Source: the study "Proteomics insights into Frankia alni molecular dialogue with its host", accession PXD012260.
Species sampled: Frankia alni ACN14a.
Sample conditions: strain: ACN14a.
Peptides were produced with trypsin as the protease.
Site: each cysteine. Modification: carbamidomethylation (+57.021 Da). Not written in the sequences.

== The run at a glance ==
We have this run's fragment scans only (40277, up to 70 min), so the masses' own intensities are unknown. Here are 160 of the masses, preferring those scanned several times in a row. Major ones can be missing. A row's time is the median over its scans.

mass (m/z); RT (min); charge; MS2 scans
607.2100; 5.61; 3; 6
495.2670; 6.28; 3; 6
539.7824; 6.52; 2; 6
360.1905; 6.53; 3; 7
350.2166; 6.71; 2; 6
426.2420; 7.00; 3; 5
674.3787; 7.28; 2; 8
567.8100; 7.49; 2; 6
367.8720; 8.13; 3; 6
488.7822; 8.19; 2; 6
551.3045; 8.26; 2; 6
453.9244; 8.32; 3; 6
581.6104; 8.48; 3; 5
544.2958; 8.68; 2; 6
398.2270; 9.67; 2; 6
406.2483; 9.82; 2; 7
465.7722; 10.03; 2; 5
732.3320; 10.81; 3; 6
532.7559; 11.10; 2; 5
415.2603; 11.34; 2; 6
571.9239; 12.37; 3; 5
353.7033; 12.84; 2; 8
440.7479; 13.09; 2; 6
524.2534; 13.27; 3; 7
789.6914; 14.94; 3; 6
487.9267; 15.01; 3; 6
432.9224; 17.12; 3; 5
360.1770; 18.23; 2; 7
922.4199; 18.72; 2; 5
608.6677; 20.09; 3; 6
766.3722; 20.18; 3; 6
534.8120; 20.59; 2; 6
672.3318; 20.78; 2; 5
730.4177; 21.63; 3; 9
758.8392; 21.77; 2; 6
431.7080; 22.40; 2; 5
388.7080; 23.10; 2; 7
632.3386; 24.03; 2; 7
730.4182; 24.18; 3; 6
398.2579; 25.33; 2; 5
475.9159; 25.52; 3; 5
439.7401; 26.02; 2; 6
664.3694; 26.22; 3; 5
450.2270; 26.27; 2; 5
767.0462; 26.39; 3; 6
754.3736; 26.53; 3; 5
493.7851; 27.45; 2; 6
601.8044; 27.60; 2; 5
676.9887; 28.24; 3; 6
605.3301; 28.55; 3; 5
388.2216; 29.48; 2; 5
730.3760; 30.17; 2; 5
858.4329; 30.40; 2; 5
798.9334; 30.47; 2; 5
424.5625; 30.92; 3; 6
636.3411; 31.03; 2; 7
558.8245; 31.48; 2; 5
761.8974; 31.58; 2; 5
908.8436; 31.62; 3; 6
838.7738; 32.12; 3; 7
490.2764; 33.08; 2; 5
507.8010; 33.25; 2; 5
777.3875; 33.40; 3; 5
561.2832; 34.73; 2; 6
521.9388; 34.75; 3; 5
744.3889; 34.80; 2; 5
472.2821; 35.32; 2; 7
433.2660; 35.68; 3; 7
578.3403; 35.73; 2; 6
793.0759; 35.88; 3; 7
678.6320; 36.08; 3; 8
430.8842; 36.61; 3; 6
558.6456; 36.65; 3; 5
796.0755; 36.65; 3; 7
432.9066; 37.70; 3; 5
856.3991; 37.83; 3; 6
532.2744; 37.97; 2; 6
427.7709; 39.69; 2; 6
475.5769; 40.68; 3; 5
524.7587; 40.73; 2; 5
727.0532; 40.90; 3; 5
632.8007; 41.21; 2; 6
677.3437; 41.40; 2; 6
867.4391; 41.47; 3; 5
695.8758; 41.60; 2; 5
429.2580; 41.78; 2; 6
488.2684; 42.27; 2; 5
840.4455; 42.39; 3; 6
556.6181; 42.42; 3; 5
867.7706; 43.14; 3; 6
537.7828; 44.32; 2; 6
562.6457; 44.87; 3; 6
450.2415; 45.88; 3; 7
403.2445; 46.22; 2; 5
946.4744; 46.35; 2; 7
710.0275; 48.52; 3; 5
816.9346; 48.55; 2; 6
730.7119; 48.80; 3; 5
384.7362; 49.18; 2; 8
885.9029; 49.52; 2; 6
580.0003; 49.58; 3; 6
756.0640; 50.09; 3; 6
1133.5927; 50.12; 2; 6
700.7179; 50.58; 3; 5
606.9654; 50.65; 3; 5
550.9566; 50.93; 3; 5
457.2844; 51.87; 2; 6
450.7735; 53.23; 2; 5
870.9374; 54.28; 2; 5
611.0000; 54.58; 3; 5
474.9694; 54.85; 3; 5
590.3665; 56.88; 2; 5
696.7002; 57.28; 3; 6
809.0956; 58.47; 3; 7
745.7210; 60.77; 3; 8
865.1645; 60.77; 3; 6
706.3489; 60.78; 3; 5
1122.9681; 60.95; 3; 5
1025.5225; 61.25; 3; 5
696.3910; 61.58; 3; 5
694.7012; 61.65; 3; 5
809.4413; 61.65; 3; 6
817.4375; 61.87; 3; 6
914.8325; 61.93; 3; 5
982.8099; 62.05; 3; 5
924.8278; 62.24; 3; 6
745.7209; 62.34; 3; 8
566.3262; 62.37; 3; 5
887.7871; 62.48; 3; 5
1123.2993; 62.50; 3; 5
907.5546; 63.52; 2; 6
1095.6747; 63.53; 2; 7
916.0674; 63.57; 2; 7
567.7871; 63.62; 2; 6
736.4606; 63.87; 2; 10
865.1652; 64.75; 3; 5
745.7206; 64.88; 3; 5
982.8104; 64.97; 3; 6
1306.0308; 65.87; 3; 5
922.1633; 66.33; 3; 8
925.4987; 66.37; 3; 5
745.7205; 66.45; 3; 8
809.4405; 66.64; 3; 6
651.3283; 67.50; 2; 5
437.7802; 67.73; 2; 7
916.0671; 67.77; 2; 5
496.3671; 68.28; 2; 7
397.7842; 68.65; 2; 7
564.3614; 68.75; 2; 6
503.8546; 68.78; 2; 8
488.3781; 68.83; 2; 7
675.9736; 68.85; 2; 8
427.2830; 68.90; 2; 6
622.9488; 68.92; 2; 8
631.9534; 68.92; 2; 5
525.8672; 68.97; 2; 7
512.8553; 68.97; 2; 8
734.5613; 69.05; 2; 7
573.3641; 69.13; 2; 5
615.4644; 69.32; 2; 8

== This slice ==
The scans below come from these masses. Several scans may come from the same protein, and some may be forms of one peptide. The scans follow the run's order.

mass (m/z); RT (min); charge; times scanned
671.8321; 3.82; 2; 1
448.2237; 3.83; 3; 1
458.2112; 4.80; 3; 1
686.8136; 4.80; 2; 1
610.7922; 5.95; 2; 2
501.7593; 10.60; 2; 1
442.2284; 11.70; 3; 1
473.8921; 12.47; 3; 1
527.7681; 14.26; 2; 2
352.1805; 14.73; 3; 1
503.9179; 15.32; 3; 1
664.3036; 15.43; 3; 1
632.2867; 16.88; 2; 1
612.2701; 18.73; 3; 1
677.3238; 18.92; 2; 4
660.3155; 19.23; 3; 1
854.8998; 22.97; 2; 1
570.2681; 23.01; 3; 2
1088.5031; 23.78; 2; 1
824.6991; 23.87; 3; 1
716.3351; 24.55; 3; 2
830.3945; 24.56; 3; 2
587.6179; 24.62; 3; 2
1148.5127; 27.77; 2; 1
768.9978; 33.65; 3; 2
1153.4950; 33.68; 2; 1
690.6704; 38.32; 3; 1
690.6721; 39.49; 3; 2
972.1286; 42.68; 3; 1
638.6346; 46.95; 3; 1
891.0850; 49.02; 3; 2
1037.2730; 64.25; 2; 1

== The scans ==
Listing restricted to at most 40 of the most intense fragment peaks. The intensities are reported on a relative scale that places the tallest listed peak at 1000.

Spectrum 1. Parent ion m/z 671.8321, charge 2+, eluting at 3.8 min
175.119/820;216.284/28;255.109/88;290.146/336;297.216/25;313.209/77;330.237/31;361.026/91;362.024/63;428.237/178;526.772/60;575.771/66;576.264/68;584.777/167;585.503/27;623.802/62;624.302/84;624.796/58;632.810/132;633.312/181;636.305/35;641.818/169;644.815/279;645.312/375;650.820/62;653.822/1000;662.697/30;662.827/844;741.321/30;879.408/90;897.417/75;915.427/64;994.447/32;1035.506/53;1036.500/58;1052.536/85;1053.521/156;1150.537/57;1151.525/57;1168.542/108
Suggested sequence: RRDERPGADDR, 0.90
Labelled peaks: y1 at 175.119, y2 at 290.146, b2 at 313.209, b3 at 428.237, b10-H2O++ at 575.771, b10-NH3++ at 576.264, b10++ at 584.777, precursor-H2O++ at 662.827, y8-H2O at 897.417, y8 at 915.427, b9-H2O at 1035.506, b9-NH3 at 1036.500, b9 at 1053.521, b10-H2O at 1150.537, b10-NH3 at 1151.525, b10 at 1168.542

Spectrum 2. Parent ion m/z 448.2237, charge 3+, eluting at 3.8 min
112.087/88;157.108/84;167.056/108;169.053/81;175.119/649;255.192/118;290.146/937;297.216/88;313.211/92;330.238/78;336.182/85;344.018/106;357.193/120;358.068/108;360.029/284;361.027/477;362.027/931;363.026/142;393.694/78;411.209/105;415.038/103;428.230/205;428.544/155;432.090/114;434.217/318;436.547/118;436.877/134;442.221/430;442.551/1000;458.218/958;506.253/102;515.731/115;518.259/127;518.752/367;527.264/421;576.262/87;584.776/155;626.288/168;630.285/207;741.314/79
The same neutral mass as scan 1, in a different charge state and at about the same time. The peaks in common include that scan's b2, b10++, y1 and y2.
Suggested sequence: RRDERPGADDR, 0.99
Labelled peaks: immonium R-NH3 at 112.087, b2++ at 157.108, y1 at 175.119, y2 at 290.146, b2 at 313.211, b5++ at 357.193, y7++ at 393.694, b3-NH3 at 411.209, precursor-H2O+++ at 442.221, precursor-NH3+++ at 442.551, y8++ at 458.218, y9++ at 515.731, b9-H2O++ at 518.259, b9-NH3++ at 518.752, b9++ at 527.264, b10-NH3++ at 576.262, b10++ at 584.776, y6 at 630.285

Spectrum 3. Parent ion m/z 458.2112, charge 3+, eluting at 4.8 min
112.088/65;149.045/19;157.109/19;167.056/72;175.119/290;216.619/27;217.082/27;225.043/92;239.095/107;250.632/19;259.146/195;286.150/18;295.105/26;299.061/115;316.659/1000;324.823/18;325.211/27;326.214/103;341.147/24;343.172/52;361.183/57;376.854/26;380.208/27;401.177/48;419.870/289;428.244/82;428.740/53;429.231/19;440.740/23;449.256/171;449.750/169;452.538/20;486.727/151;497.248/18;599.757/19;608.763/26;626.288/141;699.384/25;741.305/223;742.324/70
Suggested sequence: DERPGADDRADR, 0.99
Labelled peaks: immonium R-NH3 at 112.088, y1-H2O at 157.109, y1 at 175.119, a2 at 217.082, y4-NH3++ at 250.632, y4++ at 259.146, ER internal at 286.150, y5++ at 316.659, y9+++ at 324.823, PGAD internal at 341.147, y3-H2O at 343.172, y3 at 361.183, y10+++ at 376.854, b3 at 401.177, y11+++ at 419.870, precursor-NH3+++ at 452.538, y9++ at 486.727, b11++ at 599.757, b6 at 626.288

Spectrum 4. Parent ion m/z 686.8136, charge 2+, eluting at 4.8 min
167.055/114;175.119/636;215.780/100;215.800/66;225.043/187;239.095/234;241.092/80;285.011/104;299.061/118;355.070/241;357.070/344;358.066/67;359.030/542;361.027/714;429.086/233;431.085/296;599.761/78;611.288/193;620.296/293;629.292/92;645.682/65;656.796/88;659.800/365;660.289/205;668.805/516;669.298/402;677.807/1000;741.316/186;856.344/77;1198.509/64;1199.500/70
Suggested sequence: DERPGADDRADR, 0.90
Labelled peaks: y1 at 175.119, b11++ at 599.761, y11-H2O++ at 620.296, precursor-H2O++ at 677.807, b7 at 741.316, b8 at 856.344, b11 at 1198.509

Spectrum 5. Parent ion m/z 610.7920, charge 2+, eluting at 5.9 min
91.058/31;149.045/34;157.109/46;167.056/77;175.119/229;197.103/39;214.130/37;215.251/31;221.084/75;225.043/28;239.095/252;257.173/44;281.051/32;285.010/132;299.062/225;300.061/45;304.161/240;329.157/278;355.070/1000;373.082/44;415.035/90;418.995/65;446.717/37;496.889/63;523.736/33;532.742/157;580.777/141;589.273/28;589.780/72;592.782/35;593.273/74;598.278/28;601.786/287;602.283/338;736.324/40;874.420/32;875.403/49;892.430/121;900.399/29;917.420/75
Suggested sequence: GRDPYGRDER, 0.99
Labelled peaks: y1-H2O at 157.109, y1 at 175.119, b2-NH3 at 197.103, b2 at 214.130, y2 at 304.161, b3 at 329.157, y7++ at 446.717, b9++ at 523.736, b5 at 589.273, precursor-H2O++ at 601.786, precursor-NH3++ at 602.283, y7-H2O at 874.420, y7-NH3 at 875.403, y7 at 892.430, b8-NH3 at 900.399, b8 at 917.420

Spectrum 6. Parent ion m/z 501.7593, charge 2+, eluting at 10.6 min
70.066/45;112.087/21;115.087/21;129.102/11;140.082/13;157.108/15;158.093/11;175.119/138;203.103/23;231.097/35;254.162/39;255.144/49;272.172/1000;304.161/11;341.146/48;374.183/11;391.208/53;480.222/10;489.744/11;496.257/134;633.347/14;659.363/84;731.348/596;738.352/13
Suggested sequence: YARPGADPR, 0.90
Labelled peaks: immonium P at 70.066, immonium R-NH3 at 112.087, y1-H2O at 157.108, y1-NH3 at 158.093, y1 at 175.119, y2-H2O at 254.162, y2-NH3 at 255.144, y2 at 272.172, PGAD internal at 341.146, b3-NH3 at 374.183, b3 at 391.208, b7 at 731.348

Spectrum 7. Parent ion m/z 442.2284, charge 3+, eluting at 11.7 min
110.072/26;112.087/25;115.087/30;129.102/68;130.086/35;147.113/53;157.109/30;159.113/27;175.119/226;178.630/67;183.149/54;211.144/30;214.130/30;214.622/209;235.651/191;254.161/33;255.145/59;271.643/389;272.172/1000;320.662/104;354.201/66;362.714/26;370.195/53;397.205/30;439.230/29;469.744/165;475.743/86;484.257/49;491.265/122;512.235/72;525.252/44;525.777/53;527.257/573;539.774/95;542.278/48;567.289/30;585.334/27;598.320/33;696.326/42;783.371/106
Suggested sequence: GGRRDPIADDPR, 0.90
Labelled peaks: immonium R-NH3 at 112.087, y1-H2O at 157.109, y1 at 175.119, PI-CO internal at 183.149, PI internal at 211.144, b4++ at 214.130, y2-H2O at 254.161, y2-NH3 at 255.145, b5++ at 271.643, y2 at 272.172, DPIA internal at 397.205, b9++ at 469.744, PIADD internal at 512.235, b5-NH3 at 525.252, b10++ at 527.257, b5 at 542.278

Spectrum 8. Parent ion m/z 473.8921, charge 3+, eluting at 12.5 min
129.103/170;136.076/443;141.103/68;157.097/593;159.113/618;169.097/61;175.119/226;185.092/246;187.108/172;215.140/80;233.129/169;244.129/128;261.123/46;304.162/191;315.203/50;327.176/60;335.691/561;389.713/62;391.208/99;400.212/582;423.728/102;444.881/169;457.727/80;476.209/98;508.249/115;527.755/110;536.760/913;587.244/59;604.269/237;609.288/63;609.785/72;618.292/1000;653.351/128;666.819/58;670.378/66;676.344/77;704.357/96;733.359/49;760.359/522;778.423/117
Suggested sequence: SPYGTDEPGGQRR, 0.99
Labelled peaks: immonium Y at 136.076, a2 at 157.097, y1 at 175.119, b2 at 185.092, PY-CO internal at 233.129, PY internal at 261.123, y6-NH3++ at 327.176, y6++ at 335.691, y7-H2O++ at 391.208, y7++ at 400.212, y12+++ at 444.881, y8++ at 457.727, y9++ at 508.249, y10-H2O++ at 527.755, y10++ at 536.760, y11-H2O++ at 609.288, y11-NH3++ at 609.785, y11++ at 618.292, y6-NH3 at 653.351, y12++ at 666.819, y6 at 670.378
Another precursor seems to contribute: SVGVQGDER, 2+, precursor 473.73. Ions: b2 at 187.108, b3 at 244.129, y2 at 304.162, y4 at 476.209, y5 at 604.269, y7 at 760.359

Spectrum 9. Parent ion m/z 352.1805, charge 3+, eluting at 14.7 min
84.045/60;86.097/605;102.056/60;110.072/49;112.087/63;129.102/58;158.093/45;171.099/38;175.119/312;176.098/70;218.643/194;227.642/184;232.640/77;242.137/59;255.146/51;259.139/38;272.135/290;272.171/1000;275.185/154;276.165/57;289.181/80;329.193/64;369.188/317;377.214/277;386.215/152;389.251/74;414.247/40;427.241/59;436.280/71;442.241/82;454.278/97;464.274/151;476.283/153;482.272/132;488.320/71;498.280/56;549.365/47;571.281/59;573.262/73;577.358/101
Relative to scan 7, the neutral mass is about 270.14 Da lighter. Shared peaks include that scan's y1 and y2. Shifted by that mass: scan 7's b5 to 272.135 (b2 here).
Suggested sequence: RDPIADDPR, 0.99
Labelled peaks: immonium L/I at 86.097, immonium R-NH3 at 112.087, y1-NH3 at 158.093, y1 at 175.119, y2-NH3 at 255.146, b2 at 272.135, y2 at 272.171, b3 at 369.188, a4 at 454.278, b4 at 482.272, y5 at 573.262
Another precursor seems to contribute: HRGILVTTR, 3+, precursor 351.55. Ions: y2 at 276.165, y3 at 377.214, b4 at 464.274, y4 at 476.283, b5 at 577.358

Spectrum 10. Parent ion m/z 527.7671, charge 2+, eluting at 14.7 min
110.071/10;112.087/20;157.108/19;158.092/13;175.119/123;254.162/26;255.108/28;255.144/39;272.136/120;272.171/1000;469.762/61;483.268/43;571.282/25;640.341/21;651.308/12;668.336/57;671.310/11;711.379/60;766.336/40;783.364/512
The same neutral mass as scan 9, at another charge and at about the same time. The peaks in common include scan 9's b2, y1 and y2.
Suggested sequence: RDPIADDPR, 0.99
Labelled peaks: immonium R-NH3 at 112.087, y1-H2O at 157.108, y1-NH3 at 158.092, y1 at 175.119, y2-H2O at 254.162, b2-NH3 at 255.108, y2-NH3 at 255.144, b2 at 272.136, y2 at 272.171, a6 at 640.341, b6-NH3 at 651.308, b6 at 668.336, b7-NH3 at 766.336, b7 at 783.364

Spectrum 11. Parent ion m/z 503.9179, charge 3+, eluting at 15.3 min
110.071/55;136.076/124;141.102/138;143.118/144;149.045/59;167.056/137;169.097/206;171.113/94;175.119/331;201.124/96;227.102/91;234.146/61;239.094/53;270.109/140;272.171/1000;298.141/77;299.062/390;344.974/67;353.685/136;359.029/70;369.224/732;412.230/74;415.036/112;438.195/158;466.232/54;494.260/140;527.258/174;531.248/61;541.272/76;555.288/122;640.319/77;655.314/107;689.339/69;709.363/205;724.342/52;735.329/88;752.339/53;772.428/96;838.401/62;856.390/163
Suggested sequence: RSPADQSNVADPPR, 0.99
Labelled peaks: PA-CO internal at 141.102, VA-CO internal at 143.118, PA internal at 169.097, VA internal at 171.113, y1 at 175.119, y2 at 272.171, y3 at 369.224, b4 at 412.230, b5 at 527.258, y5 at 555.288, b6 at 655.314, b7-H2O at 724.342, y8-NH3 at 838.401, b8 at 856.390

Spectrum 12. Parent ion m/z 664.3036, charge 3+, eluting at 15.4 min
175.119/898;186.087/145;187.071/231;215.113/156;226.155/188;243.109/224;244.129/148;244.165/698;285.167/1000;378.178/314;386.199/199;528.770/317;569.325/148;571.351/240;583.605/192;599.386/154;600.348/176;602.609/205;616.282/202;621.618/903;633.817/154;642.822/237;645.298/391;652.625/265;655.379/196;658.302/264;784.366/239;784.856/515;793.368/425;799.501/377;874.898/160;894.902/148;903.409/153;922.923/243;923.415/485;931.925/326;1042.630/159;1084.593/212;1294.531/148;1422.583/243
Suggested sequence: GAGGYGEDLDRESDTHRR, 0.99
Labelled peaks: y1 at 175.119, b3 at 186.087, GE internal at 187.071, a4 at 215.113, b4 at 243.109, y4++ at 285.167, y6++ at 386.199, y8++ at 528.770, y4 at 569.325, y15+++ at 602.609, y16+++ at 621.618, y10-H2O++ at 633.817, y10++ at 642.822, y17+++ at 645.298, precursor-H2O+++ at 658.302, y13-H2O++ at 784.366, y13-NH3++ at 784.856, y13++ at 793.368, y14++ at 874.898, y15-NH3++ at 894.902, y15++ at 903.409, y16-H2O++ at 922.923, y16-NH3++ at 923.415, y16++ at 931.925, b14 at 1422.583

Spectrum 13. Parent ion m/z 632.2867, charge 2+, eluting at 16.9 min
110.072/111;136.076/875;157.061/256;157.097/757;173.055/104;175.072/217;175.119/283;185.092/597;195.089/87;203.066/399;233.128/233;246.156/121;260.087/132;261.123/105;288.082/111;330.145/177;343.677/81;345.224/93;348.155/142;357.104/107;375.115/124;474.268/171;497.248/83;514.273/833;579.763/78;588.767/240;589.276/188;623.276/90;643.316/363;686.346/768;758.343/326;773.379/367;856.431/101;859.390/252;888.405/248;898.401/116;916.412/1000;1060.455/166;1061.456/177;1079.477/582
Relative to scan 8, this peptide measures about 156.10 Da lighter. Recurring here: that scan's b2 and y1. Moved by the same mass, divided by the ion's charge: scan 8's y6 to 514.273 (y5 here), y12++ to 588.767 (y11++ here).
Suggested sequence: SPYGTDEPGGQR, 0.99
Labelled peaks: immonium Y at 136.076, a2 at 157.097, y1 at 175.119, b2 at 185.092, PY-CO internal at 233.128, PY internal at 261.123, b3-H2O at 330.145, b3 at 348.155, y5-NH3 at 497.248, y5 at 514.273, y11-H2O++ at 579.763, y11++ at 588.767, precursor-H2O++ at 623.276, y6 at 643.316, y7 at 758.343, y8 at 859.390, y9-H2O at 898.401, y9 at 916.412, y10-H2O at 1061.456, y10 at 1079.477

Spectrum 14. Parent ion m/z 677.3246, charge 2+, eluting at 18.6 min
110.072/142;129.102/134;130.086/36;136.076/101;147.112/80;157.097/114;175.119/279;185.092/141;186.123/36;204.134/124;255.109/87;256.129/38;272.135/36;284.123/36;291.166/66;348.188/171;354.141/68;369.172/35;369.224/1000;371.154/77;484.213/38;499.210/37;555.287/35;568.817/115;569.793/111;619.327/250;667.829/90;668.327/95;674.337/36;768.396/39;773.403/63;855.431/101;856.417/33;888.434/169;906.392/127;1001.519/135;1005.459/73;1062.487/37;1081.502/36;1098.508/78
Relative to scan 11, this peptide measures about 156.10 Da lighter. The peaks in common include scan 11's y1, y3 and y5. Shifted by that mass: that scan's b4 to 256.129 (b3 here), b5 to 371.154 (b4 here), b6 to 499.210 (b5 here).
Suggested sequence: SPADQSNVADPPR, 0.99
Labelled peaks: a2 at 157.097, y1 at 175.119, b2 at 185.092, b3 at 256.129, PAD internal at 284.123, y3 at 369.224, b4 at 371.154, b5 at 499.210, y5 at 555.287, y7 at 768.396, y8 at 855.431, y10 at 1098.508
Another precursor seems to contribute: TDHLDVYQAHR, 2+, precursor 677.83. Ions: b3 at 354.141, y5 at 674.337, y6 at 773.403, y7 at 888.434, y8 at 1001.519

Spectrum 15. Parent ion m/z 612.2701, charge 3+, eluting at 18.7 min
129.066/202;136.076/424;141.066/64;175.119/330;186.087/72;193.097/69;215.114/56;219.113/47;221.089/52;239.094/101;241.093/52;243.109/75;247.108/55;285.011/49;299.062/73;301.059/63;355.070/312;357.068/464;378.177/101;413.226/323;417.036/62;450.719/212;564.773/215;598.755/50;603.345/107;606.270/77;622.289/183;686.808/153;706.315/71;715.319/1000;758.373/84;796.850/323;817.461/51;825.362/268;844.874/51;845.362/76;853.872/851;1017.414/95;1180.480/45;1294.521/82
Relative to scan 12, this peptide measures about 156.10 Da lighter. Shared peaks include that scan's b3, b4 and y1. Shifted by that mass, divided by the ion's charge: that scan's y4 to 413.226 (y3 here), y8++ to 450.719 (y7++ here), y10++ to 564.773 (y9++ here), y13++ to 715.319 (y12++ here), y14++ to 796.850 (y13++ here).
Suggested sequence: GAGGYGEDLDRESDTHR, 0.99
Labelled peaks: b2 at 129.066, immonium Y at 136.076, y1 at 175.119, b3 at 186.087, a4 at 215.114, b4 at 243.109, y3 at 413.226, y7++ at 450.719, y9++ at 564.773, precursor-H2O+++ at 606.270, y10++ at 622.289, y11++ at 686.808, y12-H2O++ at 706.315, y12++ at 715.319, y13++ at 796.850, y14++ at 825.362, y15-H2O++ at 844.874, y15-NH3++ at 845.362, y15++ at 853.872

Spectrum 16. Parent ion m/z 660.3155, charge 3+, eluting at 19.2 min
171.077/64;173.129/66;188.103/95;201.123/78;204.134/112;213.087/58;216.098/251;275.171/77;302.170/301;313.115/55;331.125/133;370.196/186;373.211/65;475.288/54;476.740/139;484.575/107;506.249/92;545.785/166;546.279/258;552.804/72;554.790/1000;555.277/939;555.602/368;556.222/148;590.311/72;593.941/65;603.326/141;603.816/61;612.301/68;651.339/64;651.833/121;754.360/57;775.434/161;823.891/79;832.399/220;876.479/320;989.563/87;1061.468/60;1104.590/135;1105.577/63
Suggested sequence: LSDPDLDDPRHDTGRGGR, 0.90
Labelled peaks: a2 at 173.129, b2 at 201.123, y6++ at 302.170, DPRH internal at 506.249, y10-H2O++ at 545.785, y10-NH3++ at 546.279, y10++ at 554.790, PDLDD internal at 556.222, y6 at 603.326, y11++ at 612.301, y15-NH3++ at 823.891, y15++ at 832.399

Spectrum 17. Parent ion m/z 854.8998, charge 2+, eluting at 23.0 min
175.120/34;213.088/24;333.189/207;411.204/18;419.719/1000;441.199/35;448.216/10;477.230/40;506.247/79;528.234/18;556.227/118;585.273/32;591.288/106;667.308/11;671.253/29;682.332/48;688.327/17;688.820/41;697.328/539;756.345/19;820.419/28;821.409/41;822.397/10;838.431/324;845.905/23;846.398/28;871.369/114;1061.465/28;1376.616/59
Compared with scan 16, this peptide measures about 270.14 Da lighter. Moved by the same mass, divided by the ion's charge: that scan's y6 to 333.189 (y3 here), y10++ to 419.719 (y7++ here), y11++ to 477.230 (y8++ here), y15++ to 697.328 (y12++ here).
Suggested sequence: LSDPDLDDPRHDTGR, 0.99
Labelled peaks: y1 at 175.120, DP internal at 213.088, y3 at 333.189, y7-NH3++ at 411.204, y7++ at 419.719, DPDL internal at 441.199, y4 at 448.216, y8++ at 477.230, DPRH internal at 506.247, b5 at 528.234, PDLDD internal at 556.227, y5 at 585.273, y10++ at 591.288, y12-H2O++ at 688.327, y12++ at 697.328, b7 at 756.345, y7-H2O at 820.419, y7-NH3 at 821.409, y7 at 838.431, precursor-H2O++ at 845.905, precursor-NH3++ at 846.398, b8 at 871.369, b12 at 1376.616

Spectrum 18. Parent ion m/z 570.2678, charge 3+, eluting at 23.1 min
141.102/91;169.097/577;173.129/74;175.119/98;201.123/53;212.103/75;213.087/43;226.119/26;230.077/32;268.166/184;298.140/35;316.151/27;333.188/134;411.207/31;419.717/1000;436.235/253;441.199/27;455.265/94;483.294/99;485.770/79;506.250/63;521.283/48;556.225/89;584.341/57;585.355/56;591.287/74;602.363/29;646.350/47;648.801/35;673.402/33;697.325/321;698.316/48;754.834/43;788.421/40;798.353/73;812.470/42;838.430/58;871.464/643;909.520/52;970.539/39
Same neutral mass as scan 17, at another charge and at about the same time. The peaks in common include that scan's y1, y3, y7, y7++, y10++ and y12++.
Suggested sequence: LSDPDLDDPRHDTGR, 0.99
Labelled peaks: a2 at 173.129, y1 at 175.119, b2 at 201.123, DP internal at 213.087, b3-H2O at 298.140, b3 at 316.151, y3 at 333.188, y7-NH3++ at 411.207, y7++ at 419.717, DPDL internal at 441.199, DPRH internal at 506.250, PDLDD internal at 556.225, y10++ at 591.287, y11++ at 648.801, y12++ at 697.325, y13++ at 754.834, y14++ at 798.353, y7 at 838.430
Another precursor seems to contribute: GGVAHVLTDADATRPTK, 3+, precursor 570.30. Ions: b6 at 521.283, y5 at 602.363, y6 at 673.402, y7 at 788.421

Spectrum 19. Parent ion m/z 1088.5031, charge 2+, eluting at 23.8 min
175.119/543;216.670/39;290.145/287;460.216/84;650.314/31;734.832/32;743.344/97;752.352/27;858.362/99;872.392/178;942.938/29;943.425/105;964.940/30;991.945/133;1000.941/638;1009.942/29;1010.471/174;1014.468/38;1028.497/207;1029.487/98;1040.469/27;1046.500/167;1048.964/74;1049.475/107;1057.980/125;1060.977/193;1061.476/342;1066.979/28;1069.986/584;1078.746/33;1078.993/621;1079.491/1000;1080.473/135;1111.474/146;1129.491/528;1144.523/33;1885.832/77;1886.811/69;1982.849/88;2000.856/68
Suggested sequence: APAGYPDADRDPYGRAPDDR picked at isotope +1, 0.90
Labelled peaks: y1 at 175.119, y2 at 290.145, b5 at 460.216, y11-H2O++ at 650.314, b8 at 743.344, y13++ at 752.352, b9 at 858.362, b18++ at 943.425, b19-H2O++ at 991.945, b19++ at 1000.941, b10 at 1014.468, y9-H2O at 1028.497, y9 at 1046.500, precursor-H2O++ at 1078.993, precursor-NH3++ at 1079.491, b11-H2O at 1111.474, b11 at 1129.491, b18 at 1885.832, b19-H2O at 1982.849, b19 at 2000.856

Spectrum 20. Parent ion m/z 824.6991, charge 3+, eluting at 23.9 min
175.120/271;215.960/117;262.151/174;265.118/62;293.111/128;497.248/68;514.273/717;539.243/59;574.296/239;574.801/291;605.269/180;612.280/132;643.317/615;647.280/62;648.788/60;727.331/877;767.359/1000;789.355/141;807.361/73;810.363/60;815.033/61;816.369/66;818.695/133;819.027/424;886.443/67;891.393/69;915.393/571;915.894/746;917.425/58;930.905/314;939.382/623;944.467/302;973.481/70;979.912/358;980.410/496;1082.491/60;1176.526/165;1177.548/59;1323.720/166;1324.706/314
Compared with scan 13, the neutral mass is about 1208.52 Da heavier. Recurring here: scan 13's y1, y5 and y6.
Suggested sequence: YEYRPDDGGRSPYGTDEPGGQR, 0.90
Labelled peaks: y1 at 175.120, a2 at 265.118, b2 at 293.111, y5-NH3 at 497.248, y5 at 514.273, b10++ at 605.269, b4 at 612.280, y6 at 643.317, b11++ at 648.788, y20+++ at 727.331, y15++ at 767.359, b14++ at 807.361, y16-NH3++ at 816.369, precursor-H2O+++ at 818.695, precursor-NH3+++ at 819.027, b16++ at 915.393, b16++ isotope at 915.894, y18++ at 930.905, b7 at 939.382, b17++ at 979.912, b17++ isotope at 980.410, y11 at 1176.526

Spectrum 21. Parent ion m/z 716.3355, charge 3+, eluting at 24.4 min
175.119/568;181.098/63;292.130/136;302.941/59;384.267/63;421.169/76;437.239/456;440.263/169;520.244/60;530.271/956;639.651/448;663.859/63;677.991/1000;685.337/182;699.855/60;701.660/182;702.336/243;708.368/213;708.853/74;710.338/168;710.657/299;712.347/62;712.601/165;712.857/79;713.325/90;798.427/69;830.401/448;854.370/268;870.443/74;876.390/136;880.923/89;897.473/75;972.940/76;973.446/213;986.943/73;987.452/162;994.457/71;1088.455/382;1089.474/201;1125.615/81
Suggested sequence: DDRTPGAYPDADRGGYPPAR, 0.90
Labelled peaks: y1 at 175.119, GAY internal at 292.130, y8++ at 437.239, y4 at 440.263, y10++ at 530.271, y18+++ at 639.651, y19+++ at 677.991, precursor-H2O+++ at 710.338, precursor-NH3+++ at 710.657, b7 at 713.325, y16++ at 830.401, b16++ at 854.370, b8 at 876.390, y17++ at 880.923, b9 at 973.446, b19++ at 986.943, b19++ isotope at 987.452, b10 at 1088.455

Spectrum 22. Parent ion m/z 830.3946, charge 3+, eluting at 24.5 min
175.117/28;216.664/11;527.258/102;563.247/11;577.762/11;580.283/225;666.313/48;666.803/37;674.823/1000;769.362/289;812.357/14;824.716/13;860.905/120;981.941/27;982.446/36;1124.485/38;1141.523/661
Suggested sequence: RSPADQSNVADPPRGGDPYGGYGR, 0.60; alternatively something unlisted, 0.40
Labelled peaks: y1 at 175.117, b5 at 527.258, y11++ at 577.762, PPRGGD internal at 580.283, y13-NH3++ at 666.313, y13++ at 674.823, y7 at 769.362, precursor-NH3+++ at 824.716, b17++ at 860.905, b19-NH3++ at 982.446, b11-NH3 at 1124.485, b11 at 1141.523

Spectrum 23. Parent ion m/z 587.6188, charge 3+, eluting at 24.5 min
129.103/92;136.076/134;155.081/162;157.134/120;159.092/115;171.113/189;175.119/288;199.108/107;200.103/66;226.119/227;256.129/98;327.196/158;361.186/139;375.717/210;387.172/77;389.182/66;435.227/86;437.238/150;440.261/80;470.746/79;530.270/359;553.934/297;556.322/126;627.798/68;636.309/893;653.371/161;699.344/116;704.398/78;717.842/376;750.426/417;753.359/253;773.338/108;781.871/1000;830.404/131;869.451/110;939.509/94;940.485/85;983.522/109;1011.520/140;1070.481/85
Compared with scan 21, the neutral mass is about 386.15 Da lighter. The peaks in common include scan 21's y1, y4, y8++, y10++ and y16++.
Suggested sequence: TPGAYPDADRGGYPPAR, 0.99
Labelled peaks: immonium Y at 136.076, PG internal at 155.081, a2 at 171.113, y1 at 175.119, b2 at 199.108, PGA internal at 226.119, b3 at 256.129, PGAY internal at 389.182, y8++ at 437.238, y4 at 440.261, y10++ at 530.270, y16+++ at 553.934, y12-NH3++ at 627.798, y12++ at 636.309, y13++ at 717.842, y14++ at 753.359, y15++ at 781.871, y16++ at 830.404
Another precursor seems to contribute: TTRPAGDLGAAPPPAAAAR, 3+, precursor 587.65. Ions: y6 at 556.322, y7 at 653.371, b7 at 699.344, y8 at 750.426, b9 at 869.451, b10 at 940.485, b11 at 1011.520

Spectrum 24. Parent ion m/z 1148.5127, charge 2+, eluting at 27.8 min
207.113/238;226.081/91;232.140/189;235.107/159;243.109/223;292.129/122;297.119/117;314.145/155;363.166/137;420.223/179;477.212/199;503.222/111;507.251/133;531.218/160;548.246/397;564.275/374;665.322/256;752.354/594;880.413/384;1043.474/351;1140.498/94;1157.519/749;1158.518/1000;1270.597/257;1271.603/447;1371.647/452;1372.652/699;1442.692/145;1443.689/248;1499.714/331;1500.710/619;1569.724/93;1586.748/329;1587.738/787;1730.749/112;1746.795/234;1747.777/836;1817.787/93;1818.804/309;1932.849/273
Suggested sequence: not identified
Some peaks fit a peptide that may have been co-isolated: AYQNACSGATINYQSTGSSTGR, 2+, precursor 1147.51. Ions: y2 at 232.140, b2 at 235.107, b3 at 363.166, y4 at 420.223, b4 at 477.212, y5 at 507.251, b5 at 548.246, y6 at 564.275, y7 at 665.322, y8 at 752.354, y9 at 880.413, y10 at 1043.474, y11 at 1157.519, y12 at 1270.597, y13 at 1371.647, y14 at 1442.692, y15 at 1499.714, y16 at 1586.748, b16 at 1730.749

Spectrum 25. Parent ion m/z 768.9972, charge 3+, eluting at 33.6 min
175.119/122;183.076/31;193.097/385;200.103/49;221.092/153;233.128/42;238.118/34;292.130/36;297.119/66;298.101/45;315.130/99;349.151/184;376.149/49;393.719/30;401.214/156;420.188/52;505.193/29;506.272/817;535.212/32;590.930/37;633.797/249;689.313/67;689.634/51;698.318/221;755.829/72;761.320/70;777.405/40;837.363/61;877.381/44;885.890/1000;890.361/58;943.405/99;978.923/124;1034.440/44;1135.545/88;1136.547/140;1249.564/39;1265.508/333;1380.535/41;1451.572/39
Suggested sequence: GYQADPYDEPGGYDRDPYAR, 0.99
Labelled peaks: y1 at 175.119, a2 at 193.097, QA internal at 200.103, b2 at 221.092, YQ internal at 292.130, QAD internal at 315.130, b3 at 349.151, DPY internal at 376.149, b4 at 420.188, PYDE internal at 505.193, y4 at 506.272, b5 at 535.212, y11++ at 633.797, y12-H2O++ at 689.313, y12++ at 698.318, y13++ at 755.829, y6 at 777.405, y14++ at 837.363, y15-NH3++ at 877.381, y15++ at 885.890, y16++ at 943.405, y17++ at 978.923, y18-NH3++ at 1034.440, y11-NH3 at 1249.564

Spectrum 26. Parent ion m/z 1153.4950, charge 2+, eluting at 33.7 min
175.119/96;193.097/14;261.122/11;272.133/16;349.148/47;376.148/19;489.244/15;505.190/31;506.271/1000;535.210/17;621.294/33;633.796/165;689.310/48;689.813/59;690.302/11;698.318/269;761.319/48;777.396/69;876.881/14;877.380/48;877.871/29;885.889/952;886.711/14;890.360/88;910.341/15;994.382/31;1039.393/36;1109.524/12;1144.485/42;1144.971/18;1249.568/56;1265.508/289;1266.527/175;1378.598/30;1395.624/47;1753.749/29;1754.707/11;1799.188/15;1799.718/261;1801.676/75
Suggested sequence: GYQADPYDEPGGYDRDPYAR picked at isotope +1, 0.90
Labelled peaks: y1 at 175.119, a2 at 193.097, PY internal at 261.122, DR internal at 272.133, b3 at 349.148, DPY internal at 376.148, y4-NH3 at 489.244, PYDE internal at 505.190, y4 at 506.271, b5 at 535.210, y5 at 621.294, y11++ at 633.796, y12-H2O++ at 689.310, y12-NH3++ at 689.813, y12++ at 698.318, y6 at 777.396, y15-H2O++ at 876.881, y15-NH3++ at 877.380, y15++ at 885.889, b8 at 910.341, b9 at 1039.393, precursor-NH3++ at 1144.485, y11-NH3 at 1249.568, y12-NH3 at 1378.598, y12 at 1395.624, y15-NH3 at 1753.749, b16 at 1799.718

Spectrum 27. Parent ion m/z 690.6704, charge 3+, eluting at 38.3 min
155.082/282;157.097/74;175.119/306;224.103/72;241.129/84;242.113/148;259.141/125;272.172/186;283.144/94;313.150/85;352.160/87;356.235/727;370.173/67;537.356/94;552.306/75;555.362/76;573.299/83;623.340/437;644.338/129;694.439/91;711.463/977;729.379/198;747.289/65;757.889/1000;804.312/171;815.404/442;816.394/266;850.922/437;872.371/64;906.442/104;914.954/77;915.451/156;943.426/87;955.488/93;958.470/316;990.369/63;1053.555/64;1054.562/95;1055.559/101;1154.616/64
Suggested sequence: GPSQADGPDAAGGYDPLGIRR, 0.99
Labelled peaks: b2 at 155.082, y1 at 175.119, b3-H2O at 224.103, b3 at 242.113, PSQ internal at 313.150, b4-H2O at 352.160, y6++ at 356.235, b4 at 370.173, PLGIR internal at 537.356, y10++ at 552.306, y12++ at 623.340, y6-NH3 at 694.439, y6 at 711.463, y14++ at 729.379, y15++ at 757.889, y16++ at 815.404, y17++ at 850.922, y18-NH3++ at 906.442, y18++ at 914.954, y18++ isotope at 915.451, y19++ at 958.470

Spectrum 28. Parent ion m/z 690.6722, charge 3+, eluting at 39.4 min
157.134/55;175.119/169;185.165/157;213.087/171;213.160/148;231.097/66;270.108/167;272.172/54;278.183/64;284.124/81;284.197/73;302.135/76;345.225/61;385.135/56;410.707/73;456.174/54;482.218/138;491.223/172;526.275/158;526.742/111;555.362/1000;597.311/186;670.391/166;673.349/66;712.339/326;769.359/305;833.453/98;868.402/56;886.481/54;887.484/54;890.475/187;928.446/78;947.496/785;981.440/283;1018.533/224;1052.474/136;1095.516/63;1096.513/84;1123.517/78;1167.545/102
Suggested sequence: RGPSQADGPDAAGGYDPLGIR, 0.99
Labelled peaks: y1 at 175.119, PD internal at 213.087, DGP internal at 270.108, y5++ at 278.183, PDA internal at 284.124, LGI internal at 284.197, y3 at 345.225, DGPD internal at 385.135, b10-H2O++ at 482.218, b10++ at 491.223, b5 at 526.275, b11++ at 526.742, y5 at 555.362, b6 at 597.311, y6 at 670.391, b7 at 712.339, b8 at 769.359, y7 at 833.453, y8 at 890.475, y9 at 947.496, b10 at 981.440, y10 at 1018.533, b11 at 1052.474, a12 at 1095.516, a12 isotope at 1096.513, b12 at 1123.517

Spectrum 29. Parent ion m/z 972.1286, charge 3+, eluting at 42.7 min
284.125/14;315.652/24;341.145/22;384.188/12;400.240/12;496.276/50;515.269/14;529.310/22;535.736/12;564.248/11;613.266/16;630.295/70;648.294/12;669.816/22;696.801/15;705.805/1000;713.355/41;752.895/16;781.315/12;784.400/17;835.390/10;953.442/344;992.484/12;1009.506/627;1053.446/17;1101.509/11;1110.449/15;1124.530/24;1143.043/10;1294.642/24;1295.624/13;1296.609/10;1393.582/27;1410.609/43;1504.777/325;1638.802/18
Suggested sequence: SRRDDGYGYGPADPLGLDPGAAPAGSPER, 0.90
Labelled peaks: PAD internal at 284.125, b5++ at 315.652, GPAD internal at 341.145, y3-NH3 at 384.188, b3 at 400.240, PLGLD internal at 496.276, b4 at 515.269, b9++ at 535.736, b10++ at 564.248, b5-NH3 at 613.266, b5 at 630.295, b12++ at 648.294, b13-H2O++ at 696.801, b13++ at 705.805, y7 at 713.355, y16++ at 752.895, y8 at 784.400, b18++ at 953.442, y11-NH3 at 992.484, y11 at 1009.506, b9-NH3 at 1053.446, b22++ at 1101.509, b10-NH3 at 1110.449, y12 at 1124.530, y24++ at 1143.043, y14 at 1294.642, b13-NH3 at 1393.582, b13 at 1410.609, y16 at 1504.777

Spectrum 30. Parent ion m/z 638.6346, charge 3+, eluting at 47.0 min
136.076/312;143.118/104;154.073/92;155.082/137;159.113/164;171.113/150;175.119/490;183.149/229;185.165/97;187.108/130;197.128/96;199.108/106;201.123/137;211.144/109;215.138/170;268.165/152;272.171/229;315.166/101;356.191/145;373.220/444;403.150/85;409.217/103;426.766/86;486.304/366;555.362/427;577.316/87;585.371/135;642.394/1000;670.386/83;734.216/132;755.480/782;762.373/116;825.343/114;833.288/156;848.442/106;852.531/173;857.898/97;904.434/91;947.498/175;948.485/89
Against scan 27, the neutral mass is about 156.11 Da lighter. The peaks in common include scan 27's b2 and y1. Moved by the same mass: scan 27's y6 to 555.362 (y5 here).
Suggested sequence: GPSQADGPDAAGGYDPLGIR, 0.90
Labelled peaks: immonium Y at 136.076, b2 at 155.082, y1 at 175.119, PLG internal at 268.165, y5 at 555.362, y6 at 670.386, b9 at 825.343, y9 at 947.498

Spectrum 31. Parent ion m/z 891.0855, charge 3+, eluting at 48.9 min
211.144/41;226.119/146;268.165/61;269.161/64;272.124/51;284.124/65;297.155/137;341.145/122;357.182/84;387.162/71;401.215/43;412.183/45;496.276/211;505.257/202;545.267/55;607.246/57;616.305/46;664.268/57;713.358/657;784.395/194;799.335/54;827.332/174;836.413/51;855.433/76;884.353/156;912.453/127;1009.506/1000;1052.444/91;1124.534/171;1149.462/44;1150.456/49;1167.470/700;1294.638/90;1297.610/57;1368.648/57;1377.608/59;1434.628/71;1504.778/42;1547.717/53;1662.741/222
Compared with scan 29, the neutral mass is about 243.13 Da lighter. Shared peaks include scan 29's y7, y8, y11, y12, y14 and y16. Shifted by that mass: that scan's b5 to 387.162 (b3 here), b13 to 1167.470 (b11 here).
Suggested sequence: RDDGYGYGPADPLGLDPGAAPAGSPER, 0.99
Labelled peaks: PL internal at 211.144, GPA internal at 226.119, PLG internal at 268.165, PAD internal at 284.124, PGAA internal at 297.155, GPAD internal at 341.145, y7++ at 357.182, b3 at 387.162, y3 at 401.215, PLGLD internal at 496.276, y11++ at 505.257, y5 at 545.267, b5 at 607.246, y6 at 616.305, b6 at 664.268, y7 at 713.358, y8 at 784.395, a7 at 799.335, b7 at 827.332, y9 at 855.433, b8 at 884.353, y10 at 912.453, y11 at 1009.506, b10 at 1052.444, y12 at 1124.534, b11-H2O at 1149.462, b11-H2O isotope at 1150.456, b11 at 1167.470, y14 at 1294.638, b13 at 1377.608, b14 at 1434.628, y16 at 1504.778, b15 at 1547.717, b16 at 1662.741

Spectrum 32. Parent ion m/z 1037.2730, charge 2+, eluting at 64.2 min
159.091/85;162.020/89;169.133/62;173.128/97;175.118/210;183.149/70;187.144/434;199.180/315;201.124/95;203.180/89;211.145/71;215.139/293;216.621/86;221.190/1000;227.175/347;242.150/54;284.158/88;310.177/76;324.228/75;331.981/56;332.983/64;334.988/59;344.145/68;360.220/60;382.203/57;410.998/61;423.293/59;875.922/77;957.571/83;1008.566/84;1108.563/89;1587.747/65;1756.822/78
Suggested sequence: not identified

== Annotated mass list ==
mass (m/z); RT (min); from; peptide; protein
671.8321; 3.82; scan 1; RRDERPGADDR; FHA domain-containing protein (Q0RBP1)
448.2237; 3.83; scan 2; RRDERPGADDR; FHA domain-containing protein (Q0RBP1)
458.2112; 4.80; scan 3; DERPGADDRADR; FHA domain-containing protein (Q0RBP1)
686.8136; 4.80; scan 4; DERPGADDRADR; FHA domain-containing protein (Q0RBP1)
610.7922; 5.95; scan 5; GRDPYGRDER; FHA domain-containing protein (Q0RBP1)
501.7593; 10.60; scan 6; YARPGADPR; FHA domain-containing protein (Q0RBP1)
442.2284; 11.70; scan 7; GGRRDPIADDPR; FHA domain-containing protein (Q0RBP1)
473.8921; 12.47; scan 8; SPYGTDEPGGQRR; FHA domain-containing protein (Q0RBP1)
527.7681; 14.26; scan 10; RDPIADDPR; FHA domain-containing protein (Q0RBP1)
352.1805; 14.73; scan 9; RDPIADDPR; FHA domain-containing protein (Q0RBP1)
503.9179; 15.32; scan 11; RSPADQSNVADPPR; FHA domain-containing protein (Q0RBP1)
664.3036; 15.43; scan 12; GAGGYGEDLDRESDTHRR; FHA domain-containing protein (Q0RBP1)
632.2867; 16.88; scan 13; SPYGTDEPGGQR; FHA domain-containing protein (Q0RBP1)
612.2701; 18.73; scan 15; GAGGYGEDLDRESDTHR; FHA domain-containing protein (Q0RBP1)
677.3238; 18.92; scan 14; SPADQSNVADPPR; FHA domain-containing protein (Q0RBP1)
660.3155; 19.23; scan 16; LSDPDLDDPRHDTGRGGR; FHA domain-containing protein (Q0RBP1)
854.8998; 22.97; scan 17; LSDPDLDDPRHDTGR; FHA domain-containing protein (Q0RBP1)
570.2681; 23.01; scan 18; LSDPDLDDPRHDTGR; FHA domain-containing protein (Q0RBP1)
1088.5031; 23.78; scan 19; APAGYPDADRDPYGRAPDDR picked at isotope +1; FHA domain-containing protein (Q0RBP1)
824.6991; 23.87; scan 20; YEYRPDDGGRSPYGTDEPGGQR; FHA domain-containing protein (Q0RBP1)
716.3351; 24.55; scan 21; DDRTPGAYPDADRGGYPPAR; FHA domain-containing protein (Q0RBP1)
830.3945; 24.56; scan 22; RSPADQSNVADPPRGGDPYGGYGR (uncertain); FHA domain-containing protein (Q0RBP1), if the peptide is right
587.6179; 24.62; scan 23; TPGAYPDADRGGYPPAR; FHA domain-containing protein (Q0RBP1)
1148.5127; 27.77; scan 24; unknown; -
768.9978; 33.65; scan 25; GYQADPYDEPGGYDRDPYAR; FHA domain-containing protein (Q0RBP1)
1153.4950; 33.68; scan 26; GYQADPYDEPGGYDRDPYAR picked at isotope +1; FHA domain-containing protein (Q0RBP1)
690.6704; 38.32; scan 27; GPSQADGPDAAGGYDPLGIRR; FHA domain-containing protein (Q0RBP1)
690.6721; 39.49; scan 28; RGPSQADGPDAAGGYDPLGIR; FHA domain-containing protein (Q0RBP1)
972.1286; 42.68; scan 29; SRRDDGYGYGPADPLGLDPGAAPAGSPER; FHA domain-containing protein (Q0RBP1)
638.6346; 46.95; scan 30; GPSQADGPDAAGGYDPLGIR; FHA domain-containing protein (Q0RBP1)
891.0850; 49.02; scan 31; RDDGYGYGPADPLGLDPGAAPAGSPER; FHA domain-containing protein (Q0RBP1)
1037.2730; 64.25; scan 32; unknown; -

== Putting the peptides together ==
- Scans 1, 2, 3, 4, 5, 6, 7, 8, 9, 10, 11, 12, 13, 14, 15, 16, 17, 18, 19, 20, 21, 23, 25, 26, 27, 28, 29, 30 and 31: 24 peptides of FHA domain-containing protein (FRAAL6520, Q0RBP1). These scans cover residues 27-84, 106-169, 246-265, 269-315, 332-340 and 346-372 of its 514 residues. Scan 22 may belong here too.